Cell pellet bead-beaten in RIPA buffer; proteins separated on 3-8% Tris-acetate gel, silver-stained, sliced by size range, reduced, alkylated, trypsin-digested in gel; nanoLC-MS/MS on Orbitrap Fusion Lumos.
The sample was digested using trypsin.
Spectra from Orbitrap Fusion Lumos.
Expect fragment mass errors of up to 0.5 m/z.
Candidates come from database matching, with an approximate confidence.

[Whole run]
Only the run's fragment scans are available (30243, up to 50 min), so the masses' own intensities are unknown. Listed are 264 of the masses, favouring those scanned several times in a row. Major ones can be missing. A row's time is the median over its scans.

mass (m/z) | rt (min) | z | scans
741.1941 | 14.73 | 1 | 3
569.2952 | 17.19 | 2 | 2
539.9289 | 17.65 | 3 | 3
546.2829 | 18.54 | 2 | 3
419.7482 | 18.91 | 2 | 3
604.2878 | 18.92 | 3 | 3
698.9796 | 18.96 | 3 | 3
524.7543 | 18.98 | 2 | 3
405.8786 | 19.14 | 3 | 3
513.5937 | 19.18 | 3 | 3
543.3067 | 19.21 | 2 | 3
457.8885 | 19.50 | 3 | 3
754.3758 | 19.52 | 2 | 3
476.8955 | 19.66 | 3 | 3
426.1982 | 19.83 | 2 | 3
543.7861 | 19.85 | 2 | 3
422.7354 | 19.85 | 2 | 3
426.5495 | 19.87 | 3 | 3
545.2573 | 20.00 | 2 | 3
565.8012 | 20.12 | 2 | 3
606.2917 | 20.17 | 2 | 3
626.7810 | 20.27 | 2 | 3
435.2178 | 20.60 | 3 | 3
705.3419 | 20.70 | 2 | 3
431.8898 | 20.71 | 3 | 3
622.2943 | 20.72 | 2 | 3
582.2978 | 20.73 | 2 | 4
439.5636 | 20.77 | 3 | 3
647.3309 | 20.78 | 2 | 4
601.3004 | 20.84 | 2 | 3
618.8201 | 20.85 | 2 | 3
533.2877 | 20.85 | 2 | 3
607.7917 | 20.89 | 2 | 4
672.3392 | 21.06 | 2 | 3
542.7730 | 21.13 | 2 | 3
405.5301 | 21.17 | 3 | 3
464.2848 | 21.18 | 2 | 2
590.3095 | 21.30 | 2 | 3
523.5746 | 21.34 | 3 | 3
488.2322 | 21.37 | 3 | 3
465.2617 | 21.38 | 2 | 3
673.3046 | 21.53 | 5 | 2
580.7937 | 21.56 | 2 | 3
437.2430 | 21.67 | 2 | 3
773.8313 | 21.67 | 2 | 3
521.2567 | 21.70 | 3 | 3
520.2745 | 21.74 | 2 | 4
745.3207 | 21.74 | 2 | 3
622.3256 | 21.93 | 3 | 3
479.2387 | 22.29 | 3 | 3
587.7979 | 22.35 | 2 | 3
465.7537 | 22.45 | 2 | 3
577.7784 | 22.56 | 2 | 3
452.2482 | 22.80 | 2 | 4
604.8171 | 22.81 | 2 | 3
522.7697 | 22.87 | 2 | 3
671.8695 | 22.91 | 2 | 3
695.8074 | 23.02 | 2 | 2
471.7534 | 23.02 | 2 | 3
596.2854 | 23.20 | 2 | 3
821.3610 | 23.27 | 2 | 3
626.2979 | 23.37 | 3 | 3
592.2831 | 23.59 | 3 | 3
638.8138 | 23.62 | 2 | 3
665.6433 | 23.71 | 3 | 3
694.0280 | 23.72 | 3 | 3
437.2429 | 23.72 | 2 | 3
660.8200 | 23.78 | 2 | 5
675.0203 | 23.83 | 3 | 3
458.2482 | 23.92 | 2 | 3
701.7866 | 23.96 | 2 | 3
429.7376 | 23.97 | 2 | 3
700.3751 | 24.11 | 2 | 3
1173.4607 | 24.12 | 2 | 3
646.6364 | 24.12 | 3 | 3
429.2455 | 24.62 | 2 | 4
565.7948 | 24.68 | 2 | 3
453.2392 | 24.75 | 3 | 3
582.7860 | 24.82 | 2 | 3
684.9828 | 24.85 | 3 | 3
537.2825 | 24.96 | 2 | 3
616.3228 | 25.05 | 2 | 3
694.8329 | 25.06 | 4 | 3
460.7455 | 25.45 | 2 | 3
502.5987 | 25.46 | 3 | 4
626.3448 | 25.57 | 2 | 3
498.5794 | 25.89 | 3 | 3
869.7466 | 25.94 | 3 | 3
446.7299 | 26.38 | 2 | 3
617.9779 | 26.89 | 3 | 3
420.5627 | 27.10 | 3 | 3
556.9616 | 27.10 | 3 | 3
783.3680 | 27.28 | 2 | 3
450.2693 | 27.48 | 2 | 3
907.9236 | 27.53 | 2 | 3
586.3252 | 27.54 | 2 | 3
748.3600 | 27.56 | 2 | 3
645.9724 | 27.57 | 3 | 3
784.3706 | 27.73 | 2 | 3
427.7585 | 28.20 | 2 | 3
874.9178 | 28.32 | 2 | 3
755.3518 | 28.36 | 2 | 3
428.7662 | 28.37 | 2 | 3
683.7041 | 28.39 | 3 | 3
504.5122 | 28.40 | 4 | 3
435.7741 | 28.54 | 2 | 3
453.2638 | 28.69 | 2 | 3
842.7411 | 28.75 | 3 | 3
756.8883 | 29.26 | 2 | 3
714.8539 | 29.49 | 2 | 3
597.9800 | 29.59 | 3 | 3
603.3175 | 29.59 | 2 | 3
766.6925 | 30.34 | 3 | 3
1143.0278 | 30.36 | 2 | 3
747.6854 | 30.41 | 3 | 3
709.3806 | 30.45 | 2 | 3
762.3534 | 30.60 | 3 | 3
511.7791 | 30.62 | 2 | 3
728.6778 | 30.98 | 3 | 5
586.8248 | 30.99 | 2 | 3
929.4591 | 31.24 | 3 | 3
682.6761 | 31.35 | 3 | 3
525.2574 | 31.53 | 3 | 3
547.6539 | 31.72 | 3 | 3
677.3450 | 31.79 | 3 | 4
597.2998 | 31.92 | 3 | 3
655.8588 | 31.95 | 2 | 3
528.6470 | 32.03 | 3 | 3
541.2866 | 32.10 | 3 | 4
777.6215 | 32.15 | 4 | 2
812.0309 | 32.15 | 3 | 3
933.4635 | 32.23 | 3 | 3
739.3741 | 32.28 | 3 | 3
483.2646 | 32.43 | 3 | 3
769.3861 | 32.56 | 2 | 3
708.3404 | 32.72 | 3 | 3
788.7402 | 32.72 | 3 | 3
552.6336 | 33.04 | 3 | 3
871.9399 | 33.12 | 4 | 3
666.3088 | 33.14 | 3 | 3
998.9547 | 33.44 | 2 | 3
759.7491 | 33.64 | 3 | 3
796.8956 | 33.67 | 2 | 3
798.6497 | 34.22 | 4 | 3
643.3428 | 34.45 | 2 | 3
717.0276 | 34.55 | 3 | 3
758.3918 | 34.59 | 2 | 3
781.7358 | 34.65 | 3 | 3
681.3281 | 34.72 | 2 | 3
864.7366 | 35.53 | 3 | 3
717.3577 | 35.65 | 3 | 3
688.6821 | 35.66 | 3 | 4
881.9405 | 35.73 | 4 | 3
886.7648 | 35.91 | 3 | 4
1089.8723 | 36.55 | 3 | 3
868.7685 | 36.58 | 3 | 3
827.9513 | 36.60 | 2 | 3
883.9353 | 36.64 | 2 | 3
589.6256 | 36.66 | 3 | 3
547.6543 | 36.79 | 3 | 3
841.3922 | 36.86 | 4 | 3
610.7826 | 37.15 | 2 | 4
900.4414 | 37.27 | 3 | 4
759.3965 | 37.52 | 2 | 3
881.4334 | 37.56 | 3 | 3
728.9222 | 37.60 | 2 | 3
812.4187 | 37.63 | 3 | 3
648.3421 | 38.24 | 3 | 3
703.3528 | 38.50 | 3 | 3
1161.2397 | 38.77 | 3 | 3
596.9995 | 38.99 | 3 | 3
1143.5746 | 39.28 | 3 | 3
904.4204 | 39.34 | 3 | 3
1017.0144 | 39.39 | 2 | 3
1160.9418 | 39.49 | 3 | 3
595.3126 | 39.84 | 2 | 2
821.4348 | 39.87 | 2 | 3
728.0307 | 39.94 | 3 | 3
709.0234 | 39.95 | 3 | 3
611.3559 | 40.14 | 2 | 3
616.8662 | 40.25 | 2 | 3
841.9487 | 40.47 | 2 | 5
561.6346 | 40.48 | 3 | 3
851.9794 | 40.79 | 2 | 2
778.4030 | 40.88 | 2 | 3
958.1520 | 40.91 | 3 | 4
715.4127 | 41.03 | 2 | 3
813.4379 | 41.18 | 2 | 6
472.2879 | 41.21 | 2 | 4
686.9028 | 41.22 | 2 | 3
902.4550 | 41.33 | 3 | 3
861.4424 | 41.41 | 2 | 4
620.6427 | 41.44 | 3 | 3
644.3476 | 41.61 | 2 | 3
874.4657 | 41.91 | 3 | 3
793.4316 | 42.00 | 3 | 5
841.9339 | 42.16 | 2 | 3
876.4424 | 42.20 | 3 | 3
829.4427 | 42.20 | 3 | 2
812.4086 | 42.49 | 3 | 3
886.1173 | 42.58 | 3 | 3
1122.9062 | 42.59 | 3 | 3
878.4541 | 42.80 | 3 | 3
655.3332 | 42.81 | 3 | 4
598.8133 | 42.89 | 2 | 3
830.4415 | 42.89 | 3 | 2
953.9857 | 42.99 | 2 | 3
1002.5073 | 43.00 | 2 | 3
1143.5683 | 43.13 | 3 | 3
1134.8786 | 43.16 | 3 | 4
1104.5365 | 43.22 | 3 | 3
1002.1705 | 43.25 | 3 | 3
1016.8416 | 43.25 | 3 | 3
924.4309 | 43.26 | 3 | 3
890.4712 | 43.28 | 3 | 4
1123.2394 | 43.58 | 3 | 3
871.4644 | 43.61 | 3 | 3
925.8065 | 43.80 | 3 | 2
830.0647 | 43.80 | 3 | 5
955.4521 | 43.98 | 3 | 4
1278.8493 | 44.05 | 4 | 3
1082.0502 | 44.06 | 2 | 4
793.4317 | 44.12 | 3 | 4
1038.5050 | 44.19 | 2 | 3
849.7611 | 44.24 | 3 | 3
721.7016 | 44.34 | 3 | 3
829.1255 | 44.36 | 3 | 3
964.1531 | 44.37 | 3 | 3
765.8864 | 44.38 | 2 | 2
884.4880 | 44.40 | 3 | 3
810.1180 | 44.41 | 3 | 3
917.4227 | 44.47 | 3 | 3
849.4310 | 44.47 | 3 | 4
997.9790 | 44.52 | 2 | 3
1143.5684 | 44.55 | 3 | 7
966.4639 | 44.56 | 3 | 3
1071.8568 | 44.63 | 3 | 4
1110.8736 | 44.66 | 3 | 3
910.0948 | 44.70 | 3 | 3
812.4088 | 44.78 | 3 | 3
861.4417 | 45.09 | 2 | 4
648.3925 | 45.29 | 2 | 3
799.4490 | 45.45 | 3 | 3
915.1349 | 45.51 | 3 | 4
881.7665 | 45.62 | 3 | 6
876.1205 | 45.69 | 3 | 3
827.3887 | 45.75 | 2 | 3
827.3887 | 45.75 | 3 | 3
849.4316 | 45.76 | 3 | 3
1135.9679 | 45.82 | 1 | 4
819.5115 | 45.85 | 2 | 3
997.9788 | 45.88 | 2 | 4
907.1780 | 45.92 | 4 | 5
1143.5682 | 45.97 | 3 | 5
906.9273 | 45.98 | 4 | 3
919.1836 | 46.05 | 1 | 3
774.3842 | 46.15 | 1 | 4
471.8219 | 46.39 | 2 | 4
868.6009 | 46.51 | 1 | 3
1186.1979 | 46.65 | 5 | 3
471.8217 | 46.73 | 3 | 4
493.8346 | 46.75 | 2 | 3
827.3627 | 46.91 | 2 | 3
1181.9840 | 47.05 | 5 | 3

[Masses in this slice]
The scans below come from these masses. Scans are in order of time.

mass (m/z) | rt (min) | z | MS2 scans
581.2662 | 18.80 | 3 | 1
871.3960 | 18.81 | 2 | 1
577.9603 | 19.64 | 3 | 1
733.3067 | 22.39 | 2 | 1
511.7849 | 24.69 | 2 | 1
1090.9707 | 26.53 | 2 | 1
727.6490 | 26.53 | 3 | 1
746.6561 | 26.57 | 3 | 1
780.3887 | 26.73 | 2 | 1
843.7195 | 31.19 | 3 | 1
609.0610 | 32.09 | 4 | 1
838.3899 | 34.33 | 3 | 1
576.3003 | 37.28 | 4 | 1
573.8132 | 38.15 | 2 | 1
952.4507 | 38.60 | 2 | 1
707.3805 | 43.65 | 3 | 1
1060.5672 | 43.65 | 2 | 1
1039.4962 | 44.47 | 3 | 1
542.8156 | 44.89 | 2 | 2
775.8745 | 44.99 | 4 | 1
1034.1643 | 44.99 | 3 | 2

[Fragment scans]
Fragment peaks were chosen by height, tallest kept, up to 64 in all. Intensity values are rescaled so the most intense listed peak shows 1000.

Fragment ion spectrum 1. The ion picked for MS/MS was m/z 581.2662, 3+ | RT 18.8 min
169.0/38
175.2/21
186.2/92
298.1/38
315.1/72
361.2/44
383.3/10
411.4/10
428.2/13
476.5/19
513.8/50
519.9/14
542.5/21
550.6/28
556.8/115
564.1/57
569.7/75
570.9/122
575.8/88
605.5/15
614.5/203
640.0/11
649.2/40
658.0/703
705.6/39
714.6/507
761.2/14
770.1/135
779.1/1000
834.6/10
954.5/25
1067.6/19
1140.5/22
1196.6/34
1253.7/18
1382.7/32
Possible peptides:
  GQELSSGGQREHDADR, probability 0.99
Interpreted peaks:
| m/z | ion |
|---|---|
| 175.2 | y1 +R |
| 361.2 | y3 +AD |
| 513.8 | y8++ |
| 542.5 | y9++ +G |
| 1140.5 | y10 +G |
| 570.9 | y10++ |
| 614.5 | y11++ +S |
| 658.0 | y12++ +S |
| 714.6 | y13++ +L |
| 779.1 | y14++ +E |
| 186.2 | b2 +GQ |
| 315.1 | b3 +E |
| 428.2 | b4 +L |
| 770.1 | y14-H2O++ |
| 169.0 | b2-NH3 |
| 298.1 | b3-NH3 |

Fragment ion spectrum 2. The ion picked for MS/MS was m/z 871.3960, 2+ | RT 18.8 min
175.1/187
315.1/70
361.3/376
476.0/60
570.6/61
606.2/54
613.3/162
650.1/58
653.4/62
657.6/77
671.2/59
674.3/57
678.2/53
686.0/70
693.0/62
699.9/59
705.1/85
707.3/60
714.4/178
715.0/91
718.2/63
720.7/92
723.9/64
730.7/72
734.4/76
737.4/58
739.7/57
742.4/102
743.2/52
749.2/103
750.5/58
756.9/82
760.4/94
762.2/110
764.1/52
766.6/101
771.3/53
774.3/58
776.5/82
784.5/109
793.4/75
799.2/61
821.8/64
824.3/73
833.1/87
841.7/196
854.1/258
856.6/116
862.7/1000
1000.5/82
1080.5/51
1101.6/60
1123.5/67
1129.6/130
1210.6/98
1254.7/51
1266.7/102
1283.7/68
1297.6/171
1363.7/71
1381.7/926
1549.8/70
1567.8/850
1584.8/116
Same neutral mass as scan 1, at another charge and at about the same time. Recurring here: scan 1's b3, y1, y3 and y13++.
Possible peptides:
  GQELSSGGQREHDADR, probability 0.99
Interpreted peaks:
| m/z | ion |
|---|---|
| 175.1 | y1 +R |
| 361.3 | y3 +AD |
| 613.3 | y5 +HD |
| 742.4 | y6 +E |
| 714.4 | y13++ |
| 315.1 | b3 +GQE |
| 1000.5 | b10 |
| 1129.6 | b11 +E |
| 1266.7 | b12 +H |
| 1381.7 | b13 +D |
| 1567.8 | b15 +AD |
| 784.5 | b15++ |
| 1123.5 | y10-NH3 |
| 1210.6 | y11-NH3 |
| 1297.6 | y12-NH3 |
| 1363.7 | b13-H2O |
| 1549.8 | b15-H2O |
| 1101.6 | a11 |
| 862.7 | p-H2O++ |
| 743.2 | y6 isotope |

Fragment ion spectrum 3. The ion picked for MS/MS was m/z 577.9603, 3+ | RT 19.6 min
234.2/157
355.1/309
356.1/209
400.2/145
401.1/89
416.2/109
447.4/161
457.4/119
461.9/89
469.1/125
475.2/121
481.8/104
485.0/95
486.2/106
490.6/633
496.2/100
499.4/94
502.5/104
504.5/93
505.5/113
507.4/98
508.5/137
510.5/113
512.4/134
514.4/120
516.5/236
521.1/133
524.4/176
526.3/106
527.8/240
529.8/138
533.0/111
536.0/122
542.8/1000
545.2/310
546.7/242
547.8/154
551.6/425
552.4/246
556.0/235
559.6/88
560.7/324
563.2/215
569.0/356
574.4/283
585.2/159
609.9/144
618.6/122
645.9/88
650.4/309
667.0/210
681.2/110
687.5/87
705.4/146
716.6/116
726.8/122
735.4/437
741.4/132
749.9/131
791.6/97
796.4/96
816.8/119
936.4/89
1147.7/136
Possible peptides:
  VYHNAPNTK[Carbamidomethyl]STVESK, probability 0.70
Interpreted peaks:
| m/z | ion |
|---|---|
| 234.2 | y2 +SK |
| 563.2 | y5 +TVE |
| 650.4 | y6 +S |
| 936.4 | y8 +TK[Carbamidomethyl] |
| 469.1 | y8++ |
| 1147.7 | y10 +PN |
| 574.4 | y10++ |
| 609.9 | y11++ +A |
| 667.0 | y12++ +N |
| 735.4 | y13++ +H |
| 490.6 | y13+++ |
| 816.8 | y14++ +Y |
| 545.2 | y14+++ |
| 400.2 | b3 +VYH |
| 514.4 | b4 +N |
| 796.4 | b7 +APN |
| 749.9 | b13++ |
| 496.2 | b4-H2O |
| 585.2 | b5 or b10++ |

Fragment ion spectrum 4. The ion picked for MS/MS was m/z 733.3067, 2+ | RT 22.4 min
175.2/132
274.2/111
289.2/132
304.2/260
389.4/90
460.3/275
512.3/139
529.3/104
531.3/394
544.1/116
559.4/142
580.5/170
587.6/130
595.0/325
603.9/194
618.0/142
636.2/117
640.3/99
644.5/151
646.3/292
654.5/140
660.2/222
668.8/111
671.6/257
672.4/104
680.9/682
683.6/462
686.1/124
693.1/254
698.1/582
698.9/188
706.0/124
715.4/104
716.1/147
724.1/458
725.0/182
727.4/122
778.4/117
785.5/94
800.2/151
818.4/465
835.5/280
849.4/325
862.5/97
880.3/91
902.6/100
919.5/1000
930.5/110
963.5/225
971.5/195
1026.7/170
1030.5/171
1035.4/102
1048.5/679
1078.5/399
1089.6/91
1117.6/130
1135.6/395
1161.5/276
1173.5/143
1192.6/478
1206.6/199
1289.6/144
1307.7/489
Possible peptides:
  SADGSETD[Carbamidomethyl]DAGLDR, probability 0.70
  SADGSETDD[Carbamidomethyl]AGLDR, probability 0.05
Too few site-determining ions to place the modification firmly.
Interpreted peaks (first sequence):
| m/z | ion |
|---|---|
| 175.2 | y1 +R |
| 460.3 | y4 +GLD |
| 531.3 | y5 +A |
| 646.3 | y6 +D |
| 818.4 | y7 +D[Carbamidomethyl] |
| 919.5 | y8 +T |
| 1048.5 | y9 +E |
| 1135.6 | y10 +S |
| 1192.6 | y11 +G |
| 1307.7 | y12 +D |
| 654.5 | y12++ |
| 274.2 | b3 +SAD |
| 680.9 | y13-H2O++ |
| 529.3 | b6-H2O |
| 1035.4 | a11 |
| 724.1 | p-H2O++ |

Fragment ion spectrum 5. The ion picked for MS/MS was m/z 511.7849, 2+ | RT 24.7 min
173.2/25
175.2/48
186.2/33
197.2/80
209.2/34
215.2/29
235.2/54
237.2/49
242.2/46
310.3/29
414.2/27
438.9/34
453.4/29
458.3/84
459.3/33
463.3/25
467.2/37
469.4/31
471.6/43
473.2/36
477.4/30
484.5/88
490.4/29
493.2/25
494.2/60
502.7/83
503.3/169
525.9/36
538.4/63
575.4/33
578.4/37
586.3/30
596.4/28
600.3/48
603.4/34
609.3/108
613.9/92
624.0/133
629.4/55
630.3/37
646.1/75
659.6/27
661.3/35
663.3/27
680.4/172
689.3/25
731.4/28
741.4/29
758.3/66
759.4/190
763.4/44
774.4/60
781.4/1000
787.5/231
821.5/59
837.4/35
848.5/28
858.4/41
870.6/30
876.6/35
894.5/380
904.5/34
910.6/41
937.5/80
Possible peptides:
  KITAAFTDR, probability 0.95
Interpreted peaks:
| m/z | ion |
|---|---|
| 175.2 | y1 +R |
| 538.4 | y4 +FTD |
| 609.3 | y5 +A |
| 680.4 | y6 +A |
| 781.4 | y7 +T |
| 894.5 | y8 +I |
| 242.2 | b2 +KI |
| 414.2 | b4 +TA |
| 848.5 | b8 |
| 663.3 | y6-NH3 |
| 763.4 | y7-H2O |
| 876.6 | y8-H2O |
| 467.2 | b5-H2O |
| 502.7 | p-H2O++ |

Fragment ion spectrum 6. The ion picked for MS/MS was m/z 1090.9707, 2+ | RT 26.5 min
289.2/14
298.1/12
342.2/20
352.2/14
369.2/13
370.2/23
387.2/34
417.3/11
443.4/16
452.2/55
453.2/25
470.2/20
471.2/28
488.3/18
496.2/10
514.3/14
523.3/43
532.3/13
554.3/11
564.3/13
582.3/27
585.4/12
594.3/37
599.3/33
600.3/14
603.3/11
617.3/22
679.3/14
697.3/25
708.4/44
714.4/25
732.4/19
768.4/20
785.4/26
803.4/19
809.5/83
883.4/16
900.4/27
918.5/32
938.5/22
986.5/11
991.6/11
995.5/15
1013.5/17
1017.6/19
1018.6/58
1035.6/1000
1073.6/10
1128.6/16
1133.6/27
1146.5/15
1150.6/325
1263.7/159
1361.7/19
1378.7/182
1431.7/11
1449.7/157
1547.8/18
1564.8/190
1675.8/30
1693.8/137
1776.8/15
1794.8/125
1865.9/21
Possible peptides:
  GGSNATEDADIDPETNAAYNR, probability 0.99
Interpreted peaks:
| m/z | ion |
|---|---|
| 289.2 | y2 +NR |
| 452.2 | y3 +Y |
| 523.3 | y4 +A |
| 594.3 | y5 +A |
| 708.4 | y6 +N |
| 809.5 | y7 +T |
| 938.5 | y8 +E |
| 1035.6 | y9 +P |
| 1150.6 | y10 +D |
| 1263.7 | y11 +I |
| 1378.7 | y12 +D |
| 1449.7 | y13 +A |
| 1564.8 | y14 +D |
| 1693.8 | y15 +E |
| 1794.8 | y16 +T |
| 1865.9 | y17 +A |
| 387.2 | b5 |
| 617.3 | b7 +TE |
| 732.4 | b8 +D |
| 918.5 | b10 +AD |
| 1146.5 | b12 +ID |
| 1018.6 | y9-NH3 |
| 1133.6 | y10-NH3 |
| 1675.8 | y15-H2O |
| 370.2 | b5-NH3 |
| 471.2 | b6-NH3 |
| 599.3 | b7-H2O |
| 714.4 | b8-H2O |
| 785.4 | b9-H2O |
| 900.4 | b10-H2O |
| 1013.5 | b11-H2O |
| 1128.6 | b12-H2O |

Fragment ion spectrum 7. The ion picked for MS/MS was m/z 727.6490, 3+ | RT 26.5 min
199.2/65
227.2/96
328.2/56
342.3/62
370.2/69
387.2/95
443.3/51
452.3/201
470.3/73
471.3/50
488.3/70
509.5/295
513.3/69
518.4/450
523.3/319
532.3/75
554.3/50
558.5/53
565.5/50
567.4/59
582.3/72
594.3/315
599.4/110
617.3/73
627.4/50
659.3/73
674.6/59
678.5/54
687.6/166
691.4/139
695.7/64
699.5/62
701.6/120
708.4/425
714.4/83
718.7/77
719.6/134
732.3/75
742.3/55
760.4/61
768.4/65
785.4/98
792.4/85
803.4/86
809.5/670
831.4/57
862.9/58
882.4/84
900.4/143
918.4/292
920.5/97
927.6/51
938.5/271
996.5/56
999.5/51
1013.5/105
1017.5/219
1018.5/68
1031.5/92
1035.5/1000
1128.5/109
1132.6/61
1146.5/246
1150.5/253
The same neutral mass as scan 6, in a different charge state and at about the same time. Shared peaks include scan 6's y3, y4, y5, y6, y7, y8, y9 and y10.
Possible peptides:
  GGSNATEDADIDPETNAAYNR, probability 0.99
Interpreted peaks:
| m/z | ion |
|---|---|
| 452.3 | y3 +YNR |
| 523.3 | y4 +A |
| 594.3 | y5 +A |
| 708.4 | y6 +N |
| 809.5 | y7 +T |
| 938.5 | y8 +E |
| 1035.5 | y9 +P |
| 518.4 | y9++ |
| 1150.5 | y10 +D |
| 387.2 | b5 |
| 488.3 | b6 +T |
| 617.3 | b7 +E |
| 732.3 | b8 +D |
| 803.4 | b9 +A |
| 918.4 | b10 +D |
| 1031.5 | b11 +I |
| 1146.5 | b12 +D |
| 691.4 | y6-NH3 |
| 792.4 | y7-NH3 |
| 920.5 | y8-H2O |
| 1017.5 | y9-H2O |
| 1132.6 | y10-H2O |
| 370.2 | b5-NH3 |
| 599.4 | b7-H2O |
| 714.4 | b8-H2O |
| 900.4 | b10-H2O |
| 1013.5 | b11-H2O |
| 1128.5 | b12-H2O |
| 785.4 | b9-H2O or b16-H2O++ |

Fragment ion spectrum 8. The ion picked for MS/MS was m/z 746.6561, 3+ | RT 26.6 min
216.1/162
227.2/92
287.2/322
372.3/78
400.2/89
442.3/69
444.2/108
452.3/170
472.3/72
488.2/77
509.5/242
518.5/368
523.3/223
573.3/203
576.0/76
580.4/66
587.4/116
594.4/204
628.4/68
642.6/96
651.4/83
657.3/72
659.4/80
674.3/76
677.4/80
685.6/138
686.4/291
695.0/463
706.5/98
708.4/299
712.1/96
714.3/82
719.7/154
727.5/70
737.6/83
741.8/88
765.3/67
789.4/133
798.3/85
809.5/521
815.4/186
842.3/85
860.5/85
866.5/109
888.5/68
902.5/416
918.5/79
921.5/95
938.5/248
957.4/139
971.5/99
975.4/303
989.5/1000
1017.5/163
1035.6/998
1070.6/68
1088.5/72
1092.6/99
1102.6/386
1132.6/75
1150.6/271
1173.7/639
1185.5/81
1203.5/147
Possible peptides:
  [Carbamidomethyl]-GGSNATEDADIDPETNAAYNR, probability 0.50
  GGSNATE[Carbamidomethyl]DADIDPETNAAYNR, probability 0.15
Too few site-determining ions to place the modification firmly.
Interpreted peaks (first sequence):
| m/z | ion |
|---|---|
| 452.3 | y3 +YNR |
| 523.3 | y4 +A |
| 594.4 | y5 +A |
| 708.4 | y6 +N |
| 809.5 | y7 +T |
| 938.5 | y8 +E |
| 1035.6 | y9 +P |
| 518.5 | y9++ |
| 1150.6 | y10 +D |
| 576.0 | y10++ |
| 444.2 | b5 |
| 674.3 | b7 +TE |
| 789.4 | b8 +D |
| 860.5 | b9 +A |
| 488.2 | b10++ +D |
| 1088.5 | b11 +I |
| 1203.5 | b12 +D |
| 921.5 | y8-NH3 |
| 1017.5 | y9-H2O |
| 1132.6 | y10-H2O |
| 657.3 | b7-NH3 |
| 842.3 | b9-H2O |
| 957.4 | b10-H2O |
| 1185.5 | b12-H2O |
| 706.5 | b14-H2O++ |
| 975.4 | b10 or b19++ |

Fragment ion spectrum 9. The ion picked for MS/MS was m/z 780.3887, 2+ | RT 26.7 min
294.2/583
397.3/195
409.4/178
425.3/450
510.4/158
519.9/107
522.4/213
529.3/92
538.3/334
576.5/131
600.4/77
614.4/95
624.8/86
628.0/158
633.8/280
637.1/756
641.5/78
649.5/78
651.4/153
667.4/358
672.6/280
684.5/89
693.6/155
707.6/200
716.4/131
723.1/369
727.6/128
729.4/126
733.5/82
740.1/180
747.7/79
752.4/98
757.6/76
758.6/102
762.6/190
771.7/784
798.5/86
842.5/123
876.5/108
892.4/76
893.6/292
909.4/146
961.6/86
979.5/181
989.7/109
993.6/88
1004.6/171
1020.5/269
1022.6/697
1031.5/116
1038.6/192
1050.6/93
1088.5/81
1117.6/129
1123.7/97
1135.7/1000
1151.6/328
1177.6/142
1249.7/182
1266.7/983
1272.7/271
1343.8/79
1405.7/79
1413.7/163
Possible peptides:
  DTAHLENKELDFK, probability 0.99
Interpreted peaks:
| m/z | ion |
|---|---|
| 294.2 | y2 +FK |
| 409.4 | y3 +D |
| 522.4 | y4 +L |
| 651.4 | y5 +E |
| 893.6 | y7 +NK |
| 1022.6 | y8 +E |
| 1135.7 | y9 +L |
| 1272.7 | y10 +H |
| 637.1 | y10++ |
| 1343.8 | y11 +A |
| 672.6 | y11++ |
| 723.1 | y12++ +T |
| 425.3 | b4 |
| 538.3 | b5 +L |
| 667.4 | b6 +E |
| 909.4 | b8 +NK |
| 1038.6 | b9 +E |
| 519.9 | b9++ |
| 1151.6 | b10 +L |
| 576.5 | b10++ |
| 1266.7 | b11 +D |
| 1413.7 | b12 +F |
| 707.6 | b12++ |
| 876.5 | y7-NH3 |
| 1004.6 | y8-H2O |
| 1117.6 | y9-H2O |
| 649.5 | b6-H2O |
| 892.4 | b8-NH3 |
| 1020.5 | b9-H2O |
| 1249.7 | b11-NH3 |
| 397.3 | a4 |
| 510.4 | a5 |
| 771.7 | p-H2O++ |

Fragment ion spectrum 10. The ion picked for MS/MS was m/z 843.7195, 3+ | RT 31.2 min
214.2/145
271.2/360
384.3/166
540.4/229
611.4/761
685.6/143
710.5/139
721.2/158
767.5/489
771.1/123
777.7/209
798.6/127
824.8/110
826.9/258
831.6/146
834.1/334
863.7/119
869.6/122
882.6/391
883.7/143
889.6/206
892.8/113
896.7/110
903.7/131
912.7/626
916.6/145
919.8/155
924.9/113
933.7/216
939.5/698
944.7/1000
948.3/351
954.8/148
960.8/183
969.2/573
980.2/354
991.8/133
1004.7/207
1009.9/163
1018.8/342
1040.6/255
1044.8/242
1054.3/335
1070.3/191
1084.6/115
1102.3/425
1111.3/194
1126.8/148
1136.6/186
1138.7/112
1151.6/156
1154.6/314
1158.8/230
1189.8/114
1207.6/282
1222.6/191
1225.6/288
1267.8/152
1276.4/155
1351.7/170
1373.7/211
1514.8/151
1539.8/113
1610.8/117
Possible peptides:
  VNLDEAPEM[Oxidation]YEAFDAREEGVTK, probability 0.99
Interpreted peaks:
| m/z | ion |
|---|---|
| 889.6 | y8 |
| 1004.7 | y9 +D |
| 1151.6 | y10 +F |
| 1222.6 | y11 +A |
| 1351.7 | y12 +E |
| 1514.8 | y13 +Y |
| 831.6 | y14++ +M[Oxidation] |
| 944.7 | y16++ +PE |
| 980.2 | y17++ +A |
| 1044.8 | y18++ +E |
| 1102.3 | y19++ +D |
| 1158.8 | y20++ +L |
| 214.2 | b2 +VN |

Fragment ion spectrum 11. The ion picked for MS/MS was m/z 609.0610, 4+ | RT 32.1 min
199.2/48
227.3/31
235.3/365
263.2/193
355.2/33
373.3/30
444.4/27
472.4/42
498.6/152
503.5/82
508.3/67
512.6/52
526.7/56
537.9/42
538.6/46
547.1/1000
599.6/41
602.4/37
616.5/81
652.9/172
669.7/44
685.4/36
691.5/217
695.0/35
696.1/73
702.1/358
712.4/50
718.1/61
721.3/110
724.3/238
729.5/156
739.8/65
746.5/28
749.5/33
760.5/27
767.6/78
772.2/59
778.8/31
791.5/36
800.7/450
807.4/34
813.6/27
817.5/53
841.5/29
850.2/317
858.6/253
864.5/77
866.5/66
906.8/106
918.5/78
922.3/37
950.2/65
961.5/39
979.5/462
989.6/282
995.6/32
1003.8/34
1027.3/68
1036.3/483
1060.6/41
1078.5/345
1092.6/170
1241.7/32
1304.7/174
Possible peptides:
  VYVN[Deamidated]GSLVGTHPDPHELAEQIR via the M+1 peak, probability 0.90
Interpreted peaks:
| m/z | ion |
|---|---|
| 616.5 | y5 |
| 729.5 | y6 +L |
| 858.6 | y7 +E |
| 995.6 | y8 +H |
| 498.6 | y8++ |
| 1092.6 | y9 +P |
| 547.1 | y9++ |
| 1304.7 | y11 +PD |
| 721.3 | y12++ +H |
| 800.7 | y14++ +GT |
| 850.2 | y15++ +V |
| 906.8 | y16++ +L |
| 950.2 | y17++ +S |
| 1036.3 | y19++ +N[Deamidated]G |
| 724.3 | y20+++ +V |
| 263.2 | b2 +VY |
| 235.3 | a2 |
| 652.9 | y11++ or y18+++ |

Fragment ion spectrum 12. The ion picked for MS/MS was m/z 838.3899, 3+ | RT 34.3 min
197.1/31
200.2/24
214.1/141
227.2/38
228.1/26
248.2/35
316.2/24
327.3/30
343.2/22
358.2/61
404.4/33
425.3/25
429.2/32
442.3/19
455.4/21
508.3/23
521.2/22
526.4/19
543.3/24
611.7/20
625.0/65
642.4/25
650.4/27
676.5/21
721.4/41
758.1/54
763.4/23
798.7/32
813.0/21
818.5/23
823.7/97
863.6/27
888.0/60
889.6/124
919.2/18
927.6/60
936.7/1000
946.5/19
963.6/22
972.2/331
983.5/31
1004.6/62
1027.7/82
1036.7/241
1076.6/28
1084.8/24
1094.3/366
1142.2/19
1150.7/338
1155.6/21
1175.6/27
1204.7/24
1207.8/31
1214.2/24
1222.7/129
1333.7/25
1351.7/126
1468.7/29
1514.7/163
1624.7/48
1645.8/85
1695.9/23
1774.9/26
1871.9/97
Compared with scan 10, the neutral mass is about 15.99 Da lighter. The peaks in common include that scan's b2, y8, y9, y11, y12 and y13. Moved by the same mass, divided by the ion's charge: that scan's y14++ to 823.7, y16++ to 936.7, y17++ to 972.2, y18++ to 1036.7, y19++ to 1094.3.
Possible peptides:
  VNLDEAPEMYEAFDAREEGVTK, probability 0.99
Interpreted peaks:
| m/z | ion |
|---|---|
| 248.2 | y2 +TK |
| 404.4 | y4 +GV |
| 818.5 | y7 +REE |
| 889.6 | y8 +A |
| 1004.6 | y9 +D |
| 1222.7 | y11 +AF |
| 1351.7 | y12 +E |
| 676.5 | y12++ |
| 1514.7 | y13 +Y |
| 758.1 | y13++ |
| 1645.8 | y14 +M |
| 823.7 | y14++ |
| 1774.9 | y15 +E |
| 888.0 | y15++ |
| 1871.9 | y16 +P |
| 936.7 | y16++ |
| 972.2 | y17++ +A |
| 1036.7 | y18++ +E |
| 1094.3 | y19++ +D |
| 1150.7 | y20++ +L |
| 1207.8 | y21++ +N |
| 214.1 | b2 +VN |
| 327.3 | b3 +L |
| 442.3 | b4 +D |
| 642.4 | b6 +EA |
| 1624.7 | b14 |
| 813.0 | b14++ |
| 1695.9 | b15 +A |
| 1204.7 | y11-H2O |
| 1333.7 | y12-H2O |
| 927.6 | y16-H2O++ |
| 1027.7 | y18-H2O++ |
| 197.1 | b2-NH3 |
| 425.3 | b4-NH3 |
| 721.4 | b7-H2O |

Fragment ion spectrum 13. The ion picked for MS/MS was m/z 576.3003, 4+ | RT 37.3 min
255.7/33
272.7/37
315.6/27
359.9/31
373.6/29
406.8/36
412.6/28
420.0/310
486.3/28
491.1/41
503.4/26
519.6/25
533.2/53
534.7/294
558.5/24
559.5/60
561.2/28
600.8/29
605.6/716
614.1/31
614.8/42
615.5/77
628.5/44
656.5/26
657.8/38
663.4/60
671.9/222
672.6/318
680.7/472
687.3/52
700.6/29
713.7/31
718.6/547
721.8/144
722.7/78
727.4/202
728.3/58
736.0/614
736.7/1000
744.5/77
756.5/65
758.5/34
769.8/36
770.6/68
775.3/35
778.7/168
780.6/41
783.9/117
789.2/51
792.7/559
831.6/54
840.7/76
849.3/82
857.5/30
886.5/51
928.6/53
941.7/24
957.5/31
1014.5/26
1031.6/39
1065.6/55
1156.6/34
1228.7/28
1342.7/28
Possible peptides:
  KGEPFNALAHYNQLLADFPR via the M+1 peak, probability 0.99
Interpreted peaks:
| m/z | ion |
|---|---|
| 534.7 | y4 |
| 605.6 | y5 +A |
| 718.6 | y6 +L |
| 831.6 | y7 +L |
| 559.5 | b5 |
| 744.5 | b7 +NA |
| 857.5 | b8 +L |
| 928.6 | b9 +A |
| 1065.6 | b10 +H |
| 1228.7 | b11 +Y |
| 1342.7 | b12 +N |
| 671.9 | b12++ |
| 736.0 | b13++ +Q |
| 792.7 | b14++ +L |
| 849.3 | b15++ +L |
| 941.7 | y8-H2O |
| 656.5 | b6-NH3 |

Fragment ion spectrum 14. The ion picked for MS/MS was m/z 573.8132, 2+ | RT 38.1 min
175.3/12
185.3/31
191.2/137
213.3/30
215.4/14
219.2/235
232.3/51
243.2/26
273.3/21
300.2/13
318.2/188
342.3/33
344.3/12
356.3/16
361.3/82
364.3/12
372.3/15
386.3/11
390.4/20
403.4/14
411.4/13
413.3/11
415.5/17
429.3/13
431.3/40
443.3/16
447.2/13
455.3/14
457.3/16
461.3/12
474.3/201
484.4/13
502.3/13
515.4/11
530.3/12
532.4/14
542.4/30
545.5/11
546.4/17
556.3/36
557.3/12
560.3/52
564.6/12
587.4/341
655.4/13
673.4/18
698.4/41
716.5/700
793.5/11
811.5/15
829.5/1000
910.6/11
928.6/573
Possible peptides:
  SMVLEILEGR, probability 0.99
Interpreted peaks:
| m/z | ion |
|---|---|
| 232.3 | y2 +GR |
| 361.3 | y3 +E |
| 474.3 | y4 +L |
| 587.4 | y5 +I |
| 716.5 | y6 +E |
| 829.5 | y7 +L |
| 928.6 | y8 +V |
| 219.2 | b2 +SM |
| 318.2 | b3 +V |
| 431.3 | b4 +L |
| 560.3 | b5 +E |
| 698.4 | y6-H2O |
| 542.4 | b5-H2O |
| 191.2 | a2 |

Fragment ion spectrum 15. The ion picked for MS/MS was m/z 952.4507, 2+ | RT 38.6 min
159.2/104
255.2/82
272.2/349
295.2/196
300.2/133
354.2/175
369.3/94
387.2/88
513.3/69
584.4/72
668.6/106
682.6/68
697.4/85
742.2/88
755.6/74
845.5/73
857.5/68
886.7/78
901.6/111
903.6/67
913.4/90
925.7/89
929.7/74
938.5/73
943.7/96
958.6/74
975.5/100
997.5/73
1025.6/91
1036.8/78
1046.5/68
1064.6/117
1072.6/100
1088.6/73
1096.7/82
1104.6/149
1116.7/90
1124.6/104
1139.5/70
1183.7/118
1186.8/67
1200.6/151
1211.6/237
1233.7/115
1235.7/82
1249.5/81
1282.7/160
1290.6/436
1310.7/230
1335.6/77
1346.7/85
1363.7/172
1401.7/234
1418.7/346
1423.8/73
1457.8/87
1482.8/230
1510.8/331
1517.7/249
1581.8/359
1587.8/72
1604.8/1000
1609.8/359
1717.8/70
Possible peptides:
  WISVQGEERDYFVFE, probability 0.99
Interpreted peaks:
| m/z | ion |
|---|---|
| 295.2 | y2 +FE |
| 975.5 | y7 |
| 1104.6 | y8 +E |
| 1233.7 | y9 +E |
| 1290.6 | y10 +G |
| 1418.7 | y11 +Q |
| 1517.7 | y12 +V |
| 1604.8 | y13 +S |
| 1717.8 | y14 +I |
| 300.2 | b2 +WI |
| 387.2 | b3 +S |
| 929.7 | b8 |
| 1200.6 | b10 +RD |
| 1363.7 | b11 +Y |
| 682.6 | b11++ |
| 1510.8 | b12 +F |
| 1609.8 | b13 +V |
| 958.6 | y7-NH3 |
| 1401.7 | y11-NH3 |
| 1587.8 | y13-NH3 |
| 369.3 | b3-H2O |
| 1346.7 | b11-NH3 |
| 272.2 | a2 |
| 1335.6 | a11 |
| 1482.8 | a12 |
| 1581.8 | a13 |
| 943.7 | p-H2O++ |

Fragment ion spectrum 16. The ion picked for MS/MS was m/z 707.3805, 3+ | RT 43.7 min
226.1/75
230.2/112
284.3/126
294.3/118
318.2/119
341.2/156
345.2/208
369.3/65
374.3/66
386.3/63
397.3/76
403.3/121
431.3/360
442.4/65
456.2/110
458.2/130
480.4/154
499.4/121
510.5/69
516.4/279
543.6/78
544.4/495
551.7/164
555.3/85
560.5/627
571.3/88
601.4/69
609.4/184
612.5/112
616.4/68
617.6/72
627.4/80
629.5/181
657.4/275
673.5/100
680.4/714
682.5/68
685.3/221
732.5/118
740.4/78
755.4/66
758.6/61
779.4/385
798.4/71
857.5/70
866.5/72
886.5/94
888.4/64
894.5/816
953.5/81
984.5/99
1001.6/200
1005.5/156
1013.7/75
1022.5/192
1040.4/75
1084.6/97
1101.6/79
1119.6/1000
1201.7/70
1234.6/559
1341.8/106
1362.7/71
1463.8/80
Possible peptides:
  LGLFLITQDPQDVAESVFK, probability 0.99
Interpreted peaks:
| m/z | ion |
|---|---|
| 294.3 | y2 +FK |
| 480.4 | y4 +SV |
| 609.4 | y5 +E |
| 680.4 | y6 +A |
| 341.2 | y6++ |
| 779.4 | y7 +V |
| 894.5 | y8 +D |
| 1022.5 | y9 +Q |
| 1119.6 | y10 +P |
| 560.5 | y10++ |
| 1234.6 | y11 +D |
| 1362.7 | y12 +Q |
| 1463.8 | y13 +T |
| 732.5 | y13++ |
| 284.3 | b3 +LGL |
| 431.3 | b4 +F |
| 544.4 | b5 +L |
| 657.4 | b6 +I |
| 758.6 | b7 +T |
| 886.5 | b8 +Q |
| 1001.6 | b9 +D |
| 1341.8 | b12 +PQD |
| 1005.5 | y9-NH3 |
| 1101.6 | y10-H2O |
| 740.4 | b7-H2O |
| 984.5 | b9-NH3 |
| 403.3 | a4 |
| 516.4 | a5 |
| 629.5 | a6 |

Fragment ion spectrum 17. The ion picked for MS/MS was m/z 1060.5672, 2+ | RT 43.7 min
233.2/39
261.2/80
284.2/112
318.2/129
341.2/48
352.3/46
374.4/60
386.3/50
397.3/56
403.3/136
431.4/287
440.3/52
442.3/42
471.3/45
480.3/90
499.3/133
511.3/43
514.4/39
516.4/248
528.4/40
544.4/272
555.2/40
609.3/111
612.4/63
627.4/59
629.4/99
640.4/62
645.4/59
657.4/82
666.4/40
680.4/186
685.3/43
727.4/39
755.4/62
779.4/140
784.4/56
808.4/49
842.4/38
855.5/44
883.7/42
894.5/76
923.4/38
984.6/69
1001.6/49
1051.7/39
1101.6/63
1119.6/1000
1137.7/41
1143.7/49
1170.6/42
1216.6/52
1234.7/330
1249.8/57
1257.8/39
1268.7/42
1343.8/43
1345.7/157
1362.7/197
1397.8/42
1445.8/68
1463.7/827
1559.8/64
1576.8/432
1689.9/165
Same neutral mass as scan 16, in a different charge state and at about the same time. The peaks in common include scan 16's y5, y6, y7, y8, y10, y11, y12 and y13.
Possible peptides:
  LGLFLITQDPQDVAESVFK, probability 0.99
Interpreted peaks:
| m/z | ion |
|---|---|
| 480.3 | y4 |
| 609.3 | y5 +E |
| 680.4 | y6 +A |
| 779.4 | y7 +V |
| 894.5 | y8 +D |
| 1119.6 | y10 +PQ |
| 1234.7 | y11 +D |
| 1362.7 | y12 +Q |
| 1463.7 | y13 +T |
| 1576.8 | y14 +I |
| 1689.9 | y15 +L |
| 284.2 | b3 +LGL |
| 431.4 | b4 +F |
| 544.4 | b5 +L |
| 657.4 | b6 +I |
| 1001.6 | b9 +TQD |
| 1101.6 | y10-H2O |
| 1216.6 | y11-H2O |
| 1345.7 | y12-NH3 |
| 1445.8 | y13-H2O |
| 1559.8 | y14-NH3 |
| 984.6 | b9-NH3 |
| 403.3 | a4 |
| 516.4 | a5 |
| 629.4 | a6 |
| 1051.7 | p-H2O++ |

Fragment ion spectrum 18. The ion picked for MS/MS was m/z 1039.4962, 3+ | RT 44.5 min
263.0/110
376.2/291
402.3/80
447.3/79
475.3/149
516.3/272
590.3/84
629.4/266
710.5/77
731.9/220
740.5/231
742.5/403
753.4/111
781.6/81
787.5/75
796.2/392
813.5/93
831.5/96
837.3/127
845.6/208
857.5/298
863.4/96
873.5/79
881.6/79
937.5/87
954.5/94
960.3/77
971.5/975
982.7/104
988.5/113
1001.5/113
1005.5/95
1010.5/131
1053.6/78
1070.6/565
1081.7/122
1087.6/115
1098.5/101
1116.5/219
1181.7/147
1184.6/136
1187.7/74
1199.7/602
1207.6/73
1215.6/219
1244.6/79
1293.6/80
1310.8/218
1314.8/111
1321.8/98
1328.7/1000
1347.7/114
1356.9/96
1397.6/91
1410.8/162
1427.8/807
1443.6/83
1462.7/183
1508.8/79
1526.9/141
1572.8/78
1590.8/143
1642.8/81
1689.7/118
Possible peptides:
  M[Oxidation]DLVDYKESSYDQVVEEVNDLLNQVR, probability 0.99
Interpreted peaks:
| m/z | ion |
|---|---|
| 402.3 | y3 +QVR |
| 516.3 | y4 +N |
| 629.4 | y5 +L |
| 742.5 | y6 +L |
| 857.5 | y7 +D |
| 971.5 | y8 +N |
| 1070.6 | y9 +V |
| 1199.7 | y10 +E |
| 1328.7 | y11 +E |
| 1427.8 | y12 +V |
| 1526.9 | y13 +V |
| 1321.8 | y22++ |
| 263.0 | b2 +M[Oxidation]D |
| 376.2 | b3 +L |
| 475.3 | b4 +V |
| 590.3 | b5 +D |
| 753.4 | b6 +Y |
| 1010.5 | b8 +KE |
| 1184.6 | b10 +SS |
| 1347.7 | b11 +Y |
| 1462.7 | b12 +D |
| 731.9 | b12++ |
| 1590.8 | b13 +Q |
| 796.2 | b13++ |
| 1689.7 | b14 +V |
| 845.6 | b14++ |
| 1244.6 | b21++ |
| 954.5 | y8-NH3 |
| 1053.6 | y9-NH3 |
| 1181.7 | y10-H2O |
| 1310.8 | y11-H2O |
| 1410.8 | y12-NH3 |
| 1508.8 | y13-H2O |
| 863.4 | b7-H2O |
| 1572.8 | b13-H2O |
| 447.3 | a4 |

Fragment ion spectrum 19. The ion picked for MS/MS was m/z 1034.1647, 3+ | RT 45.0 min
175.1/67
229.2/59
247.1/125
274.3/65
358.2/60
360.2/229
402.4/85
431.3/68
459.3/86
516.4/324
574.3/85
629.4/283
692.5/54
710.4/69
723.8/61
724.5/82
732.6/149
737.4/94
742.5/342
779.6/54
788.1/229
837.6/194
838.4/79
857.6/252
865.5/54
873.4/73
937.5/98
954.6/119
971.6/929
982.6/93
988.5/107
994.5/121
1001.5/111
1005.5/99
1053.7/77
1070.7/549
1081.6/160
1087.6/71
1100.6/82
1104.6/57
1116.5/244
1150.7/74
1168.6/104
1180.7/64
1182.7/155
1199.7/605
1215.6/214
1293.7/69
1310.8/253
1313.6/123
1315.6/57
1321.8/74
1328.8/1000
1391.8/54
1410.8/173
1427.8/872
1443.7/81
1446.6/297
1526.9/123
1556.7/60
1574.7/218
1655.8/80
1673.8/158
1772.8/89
Compared with scan 18, the neutral mass is about 15.99 Da lighter. Shared peaks include scan 18's y7, y8, y9, y10, y11, y12, y13 and y22++. Shifted by that mass: scan 18's b2 to 247.1, b3 to 360.2, b4 to 459.3, b5 to 574.3, b6 to 737.4.
Possible peptides:
  MDLVDYKESSYDQVVEEVNDLLNQVR, probability 0.99
Interpreted peaks:
| m/z | ion |
|---|---|
| 175.1 | y1 +R |
| 274.3 | y2 +V |
| 402.4 | y3 +Q |
| 516.4 | y4 +N |
| 629.4 | y5 +L |
| 742.5 | y6 +L |
| 857.6 | y7 +D |
| 971.6 | y8 +N |
| 1070.7 | y9 +V |
| 1199.7 | y10 +E |
| 1328.8 | y11 +E |
| 1427.8 | y12 +V |
| 1526.9 | y13 +V |
| 1182.7 | y20++ |
| 1321.8 | y22++ +DY |
| 247.1 | b2 +MD |
| 360.2 | b3 +L |
| 459.3 | b4 +V |
| 574.3 | b5 +D |
| 737.4 | b6 +Y |
| 865.5 | b7 +K |
| 994.5 | b8 +E |
| 1081.6 | b9 +S |
| 1168.6 | b10 +S |
| 1446.6 | b12 +YD |
| 723.8 | b12++ |
| 1574.7 | b13 +Q |
| 788.1 | b13++ |
| 1673.8 | b14 +V |
| 837.6 | b14++ |
| 1772.8 | b15 +V |
| 724.5 | y6-H2O |
| 954.6 | y8-NH3 |
| 1053.7 | y9-NH3 |
| 1310.8 | y11-H2O |
| 1410.8 | y12-NH3 |
| 229.2 | b2-H2O |
| 1150.7 | b10-H2O |
| 1313.6 | b11-H2O |
| 1556.7 | b13-H2O |
| 1655.8 | b14-H2O |
| 431.3 | a4 |

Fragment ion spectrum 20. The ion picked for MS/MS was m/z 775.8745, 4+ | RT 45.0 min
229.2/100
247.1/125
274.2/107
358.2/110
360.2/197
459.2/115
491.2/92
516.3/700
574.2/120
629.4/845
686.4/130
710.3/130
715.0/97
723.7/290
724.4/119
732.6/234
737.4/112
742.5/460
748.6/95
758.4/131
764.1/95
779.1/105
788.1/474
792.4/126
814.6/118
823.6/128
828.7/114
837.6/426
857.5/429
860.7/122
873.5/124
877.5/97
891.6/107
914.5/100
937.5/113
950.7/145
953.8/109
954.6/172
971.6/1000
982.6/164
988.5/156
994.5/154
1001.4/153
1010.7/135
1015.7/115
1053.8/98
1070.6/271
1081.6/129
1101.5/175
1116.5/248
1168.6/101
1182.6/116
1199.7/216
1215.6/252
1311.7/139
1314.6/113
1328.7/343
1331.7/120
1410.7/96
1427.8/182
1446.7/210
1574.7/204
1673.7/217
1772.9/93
Same neutral mass as scan 19, at another charge and at about the same time. Shared peaks include scan 19's y5, y6, y7, y8, y9, y10, y11 and y12.
Possible peptides:
  MDLVDYKESSYDQVVEEVNDLLNQVR, probability 0.99
Interpreted peaks:
| m/z | ion |
|---|---|
| 274.2 | y2 +VR |
| 516.3 | y4 +NQ |
| 629.4 | y5 +L |
| 742.5 | y6 +L |
| 857.5 | y7 +D |
| 971.6 | y8 +N |
| 1070.6 | y9 +V |
| 1199.7 | y10 +E |
| 1328.7 | y11 +E |
| 1427.8 | y12 +V |
| 764.1 | y13++ +V |
| 1010.7 | y17++ |
| 914.5 | y23+++ |
| 247.1 | b2 +MD |
| 360.2 | b3 +L |
| 459.2 | b4 +V |
| 574.2 | b5 +D |
| 737.4 | b6 +Y |
| 994.5 | b8 +KE |
| 1081.6 | b9 +S |
| 1168.6 | b10 +S |
| 1331.7 | b11 +Y |
| 1446.7 | b12 +D |
| 1574.7 | b13 +Q |
| 788.1 | b13++ |
| 1673.7 | b14 +V |
| 837.6 | b14++ |
| 1772.9 | b15 +V |
| 954.6 | y8-NH3 |
| 1311.7 | y11-NH3 |
| 1410.7 | y12-NH3 |
| 229.2 | b2-H2O |
| 1314.6 | b11-NH3 |
| 779.1 | b13-H2O++ |
| 1182.6 | y20++ or y10-NH3 |

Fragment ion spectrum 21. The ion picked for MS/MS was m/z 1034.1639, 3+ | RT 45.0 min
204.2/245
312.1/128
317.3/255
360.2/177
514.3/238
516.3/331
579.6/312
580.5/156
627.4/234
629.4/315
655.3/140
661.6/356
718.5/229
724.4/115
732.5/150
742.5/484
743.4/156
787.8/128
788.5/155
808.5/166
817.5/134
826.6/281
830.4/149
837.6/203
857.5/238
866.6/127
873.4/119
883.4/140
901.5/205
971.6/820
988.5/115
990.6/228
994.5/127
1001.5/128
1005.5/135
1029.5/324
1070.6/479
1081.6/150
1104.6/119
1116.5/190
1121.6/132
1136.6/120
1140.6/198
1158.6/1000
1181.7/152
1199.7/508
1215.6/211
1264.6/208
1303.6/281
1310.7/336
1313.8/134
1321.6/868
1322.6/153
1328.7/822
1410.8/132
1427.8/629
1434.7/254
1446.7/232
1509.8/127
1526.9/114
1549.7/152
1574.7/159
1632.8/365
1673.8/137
Same neutral mass as scan 20, in a different charge state and at about the same time. Shared peaks include scan 20's y5, y6, y7, y8, y9, y10, y11 and y12.
Possible peptides:
  MDLVDYKESSYDQVVEEVNDLLNQVR, probability 0.99
Interpreted peaks:
| m/z | ion |
|---|---|
| 516.3 | y4 |
| 629.4 | y5 +L |
| 742.5 | y6 +L |
| 857.5 | y7 +D |
| 971.6 | y8 +N |
| 1070.6 | y9 +V |
| 1199.7 | y10 +E |
| 1328.7 | y11 +E |
| 1427.8 | y12 +V |
| 1526.9 | y13 +V |
| 1264.6 | y21++ |
| 1321.6 | y22++ +D |
| 990.6 | y25+++ +DLV |
| 360.2 | b3 +MDL |
| 994.5 | b8 |
| 1081.6 | b9 +S |
| 1446.7 | b12 +SYD |
| 1574.7 | b13 +Q |
| 787.8 | b13++ |
| 1673.8 | b14 +V |
| 837.6 | b14++ |
| 1181.7 | y10-H2O |
| 1310.7 | y11-H2O |
| 1410.8 | y12-NH3 |
| 1001.5 | y17-H2O++ |
| 1140.6 | a10 |
| 1303.6 | a11 |
| 743.4 | y6 isotope |

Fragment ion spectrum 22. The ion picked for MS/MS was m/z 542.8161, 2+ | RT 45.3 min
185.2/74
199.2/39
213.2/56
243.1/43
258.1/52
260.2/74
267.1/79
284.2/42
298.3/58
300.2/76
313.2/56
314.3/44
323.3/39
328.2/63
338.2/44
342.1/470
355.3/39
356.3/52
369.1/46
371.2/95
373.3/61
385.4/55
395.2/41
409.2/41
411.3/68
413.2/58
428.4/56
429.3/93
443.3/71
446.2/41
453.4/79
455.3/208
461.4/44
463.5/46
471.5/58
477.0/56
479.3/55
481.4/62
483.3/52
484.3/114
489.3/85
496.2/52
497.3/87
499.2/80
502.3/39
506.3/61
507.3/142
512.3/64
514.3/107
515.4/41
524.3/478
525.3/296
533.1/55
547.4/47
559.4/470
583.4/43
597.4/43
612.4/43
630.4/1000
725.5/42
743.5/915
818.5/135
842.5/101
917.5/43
Possible peptides: no confident match

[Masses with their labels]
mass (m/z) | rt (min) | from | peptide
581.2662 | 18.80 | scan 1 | GQELSSGGQREHDADR
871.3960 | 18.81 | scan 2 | GQELSSGGQREHDADR
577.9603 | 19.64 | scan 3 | VYHNAPNTK[Carbamidomethyl]STVESK (uncertain)
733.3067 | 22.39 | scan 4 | SADGSETD[Carbamidomethyl]DAGLDR (uncertain)
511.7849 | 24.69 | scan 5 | KITAAFTDR
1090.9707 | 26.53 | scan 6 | GGSNATEDADIDPETNAAYNR
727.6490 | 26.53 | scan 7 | GGSNATEDADIDPETNAAYNR
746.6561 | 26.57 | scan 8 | [Carbamidomethyl]-GGSNATEDADIDPETNAAYNR (only a guess)
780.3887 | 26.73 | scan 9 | DTAHLENKELDFK
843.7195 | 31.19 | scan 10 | VNLDEAPEM[Oxidation]YEAFDAREEGVTK
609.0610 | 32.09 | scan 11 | VYVN[Deamidated]GSLVGTHPDPHELAEQIR via the M+1 peak
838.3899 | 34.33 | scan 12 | VNLDEAPEMYEAFDAREEGVTK
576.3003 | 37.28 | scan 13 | KGEPFNALAHYNQLLADFPR via the M+1 peak
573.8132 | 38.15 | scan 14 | SMVLEILEGR
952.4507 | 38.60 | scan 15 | WISVQGEERDYFVFE
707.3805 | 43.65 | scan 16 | LGLFLITQDPQDVAESVFK
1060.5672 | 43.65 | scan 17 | LGLFLITQDPQDVAESVFK
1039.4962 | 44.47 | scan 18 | M[Oxidation]DLVDYKESSYDQVVEEVNDLLNQVR
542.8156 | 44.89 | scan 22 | unknown
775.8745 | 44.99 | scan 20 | MDLVDYKESSYDQVVEEVNDLLNQVR
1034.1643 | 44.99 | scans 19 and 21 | MDLVDYKESSYDQVVEEVNDLLNQVR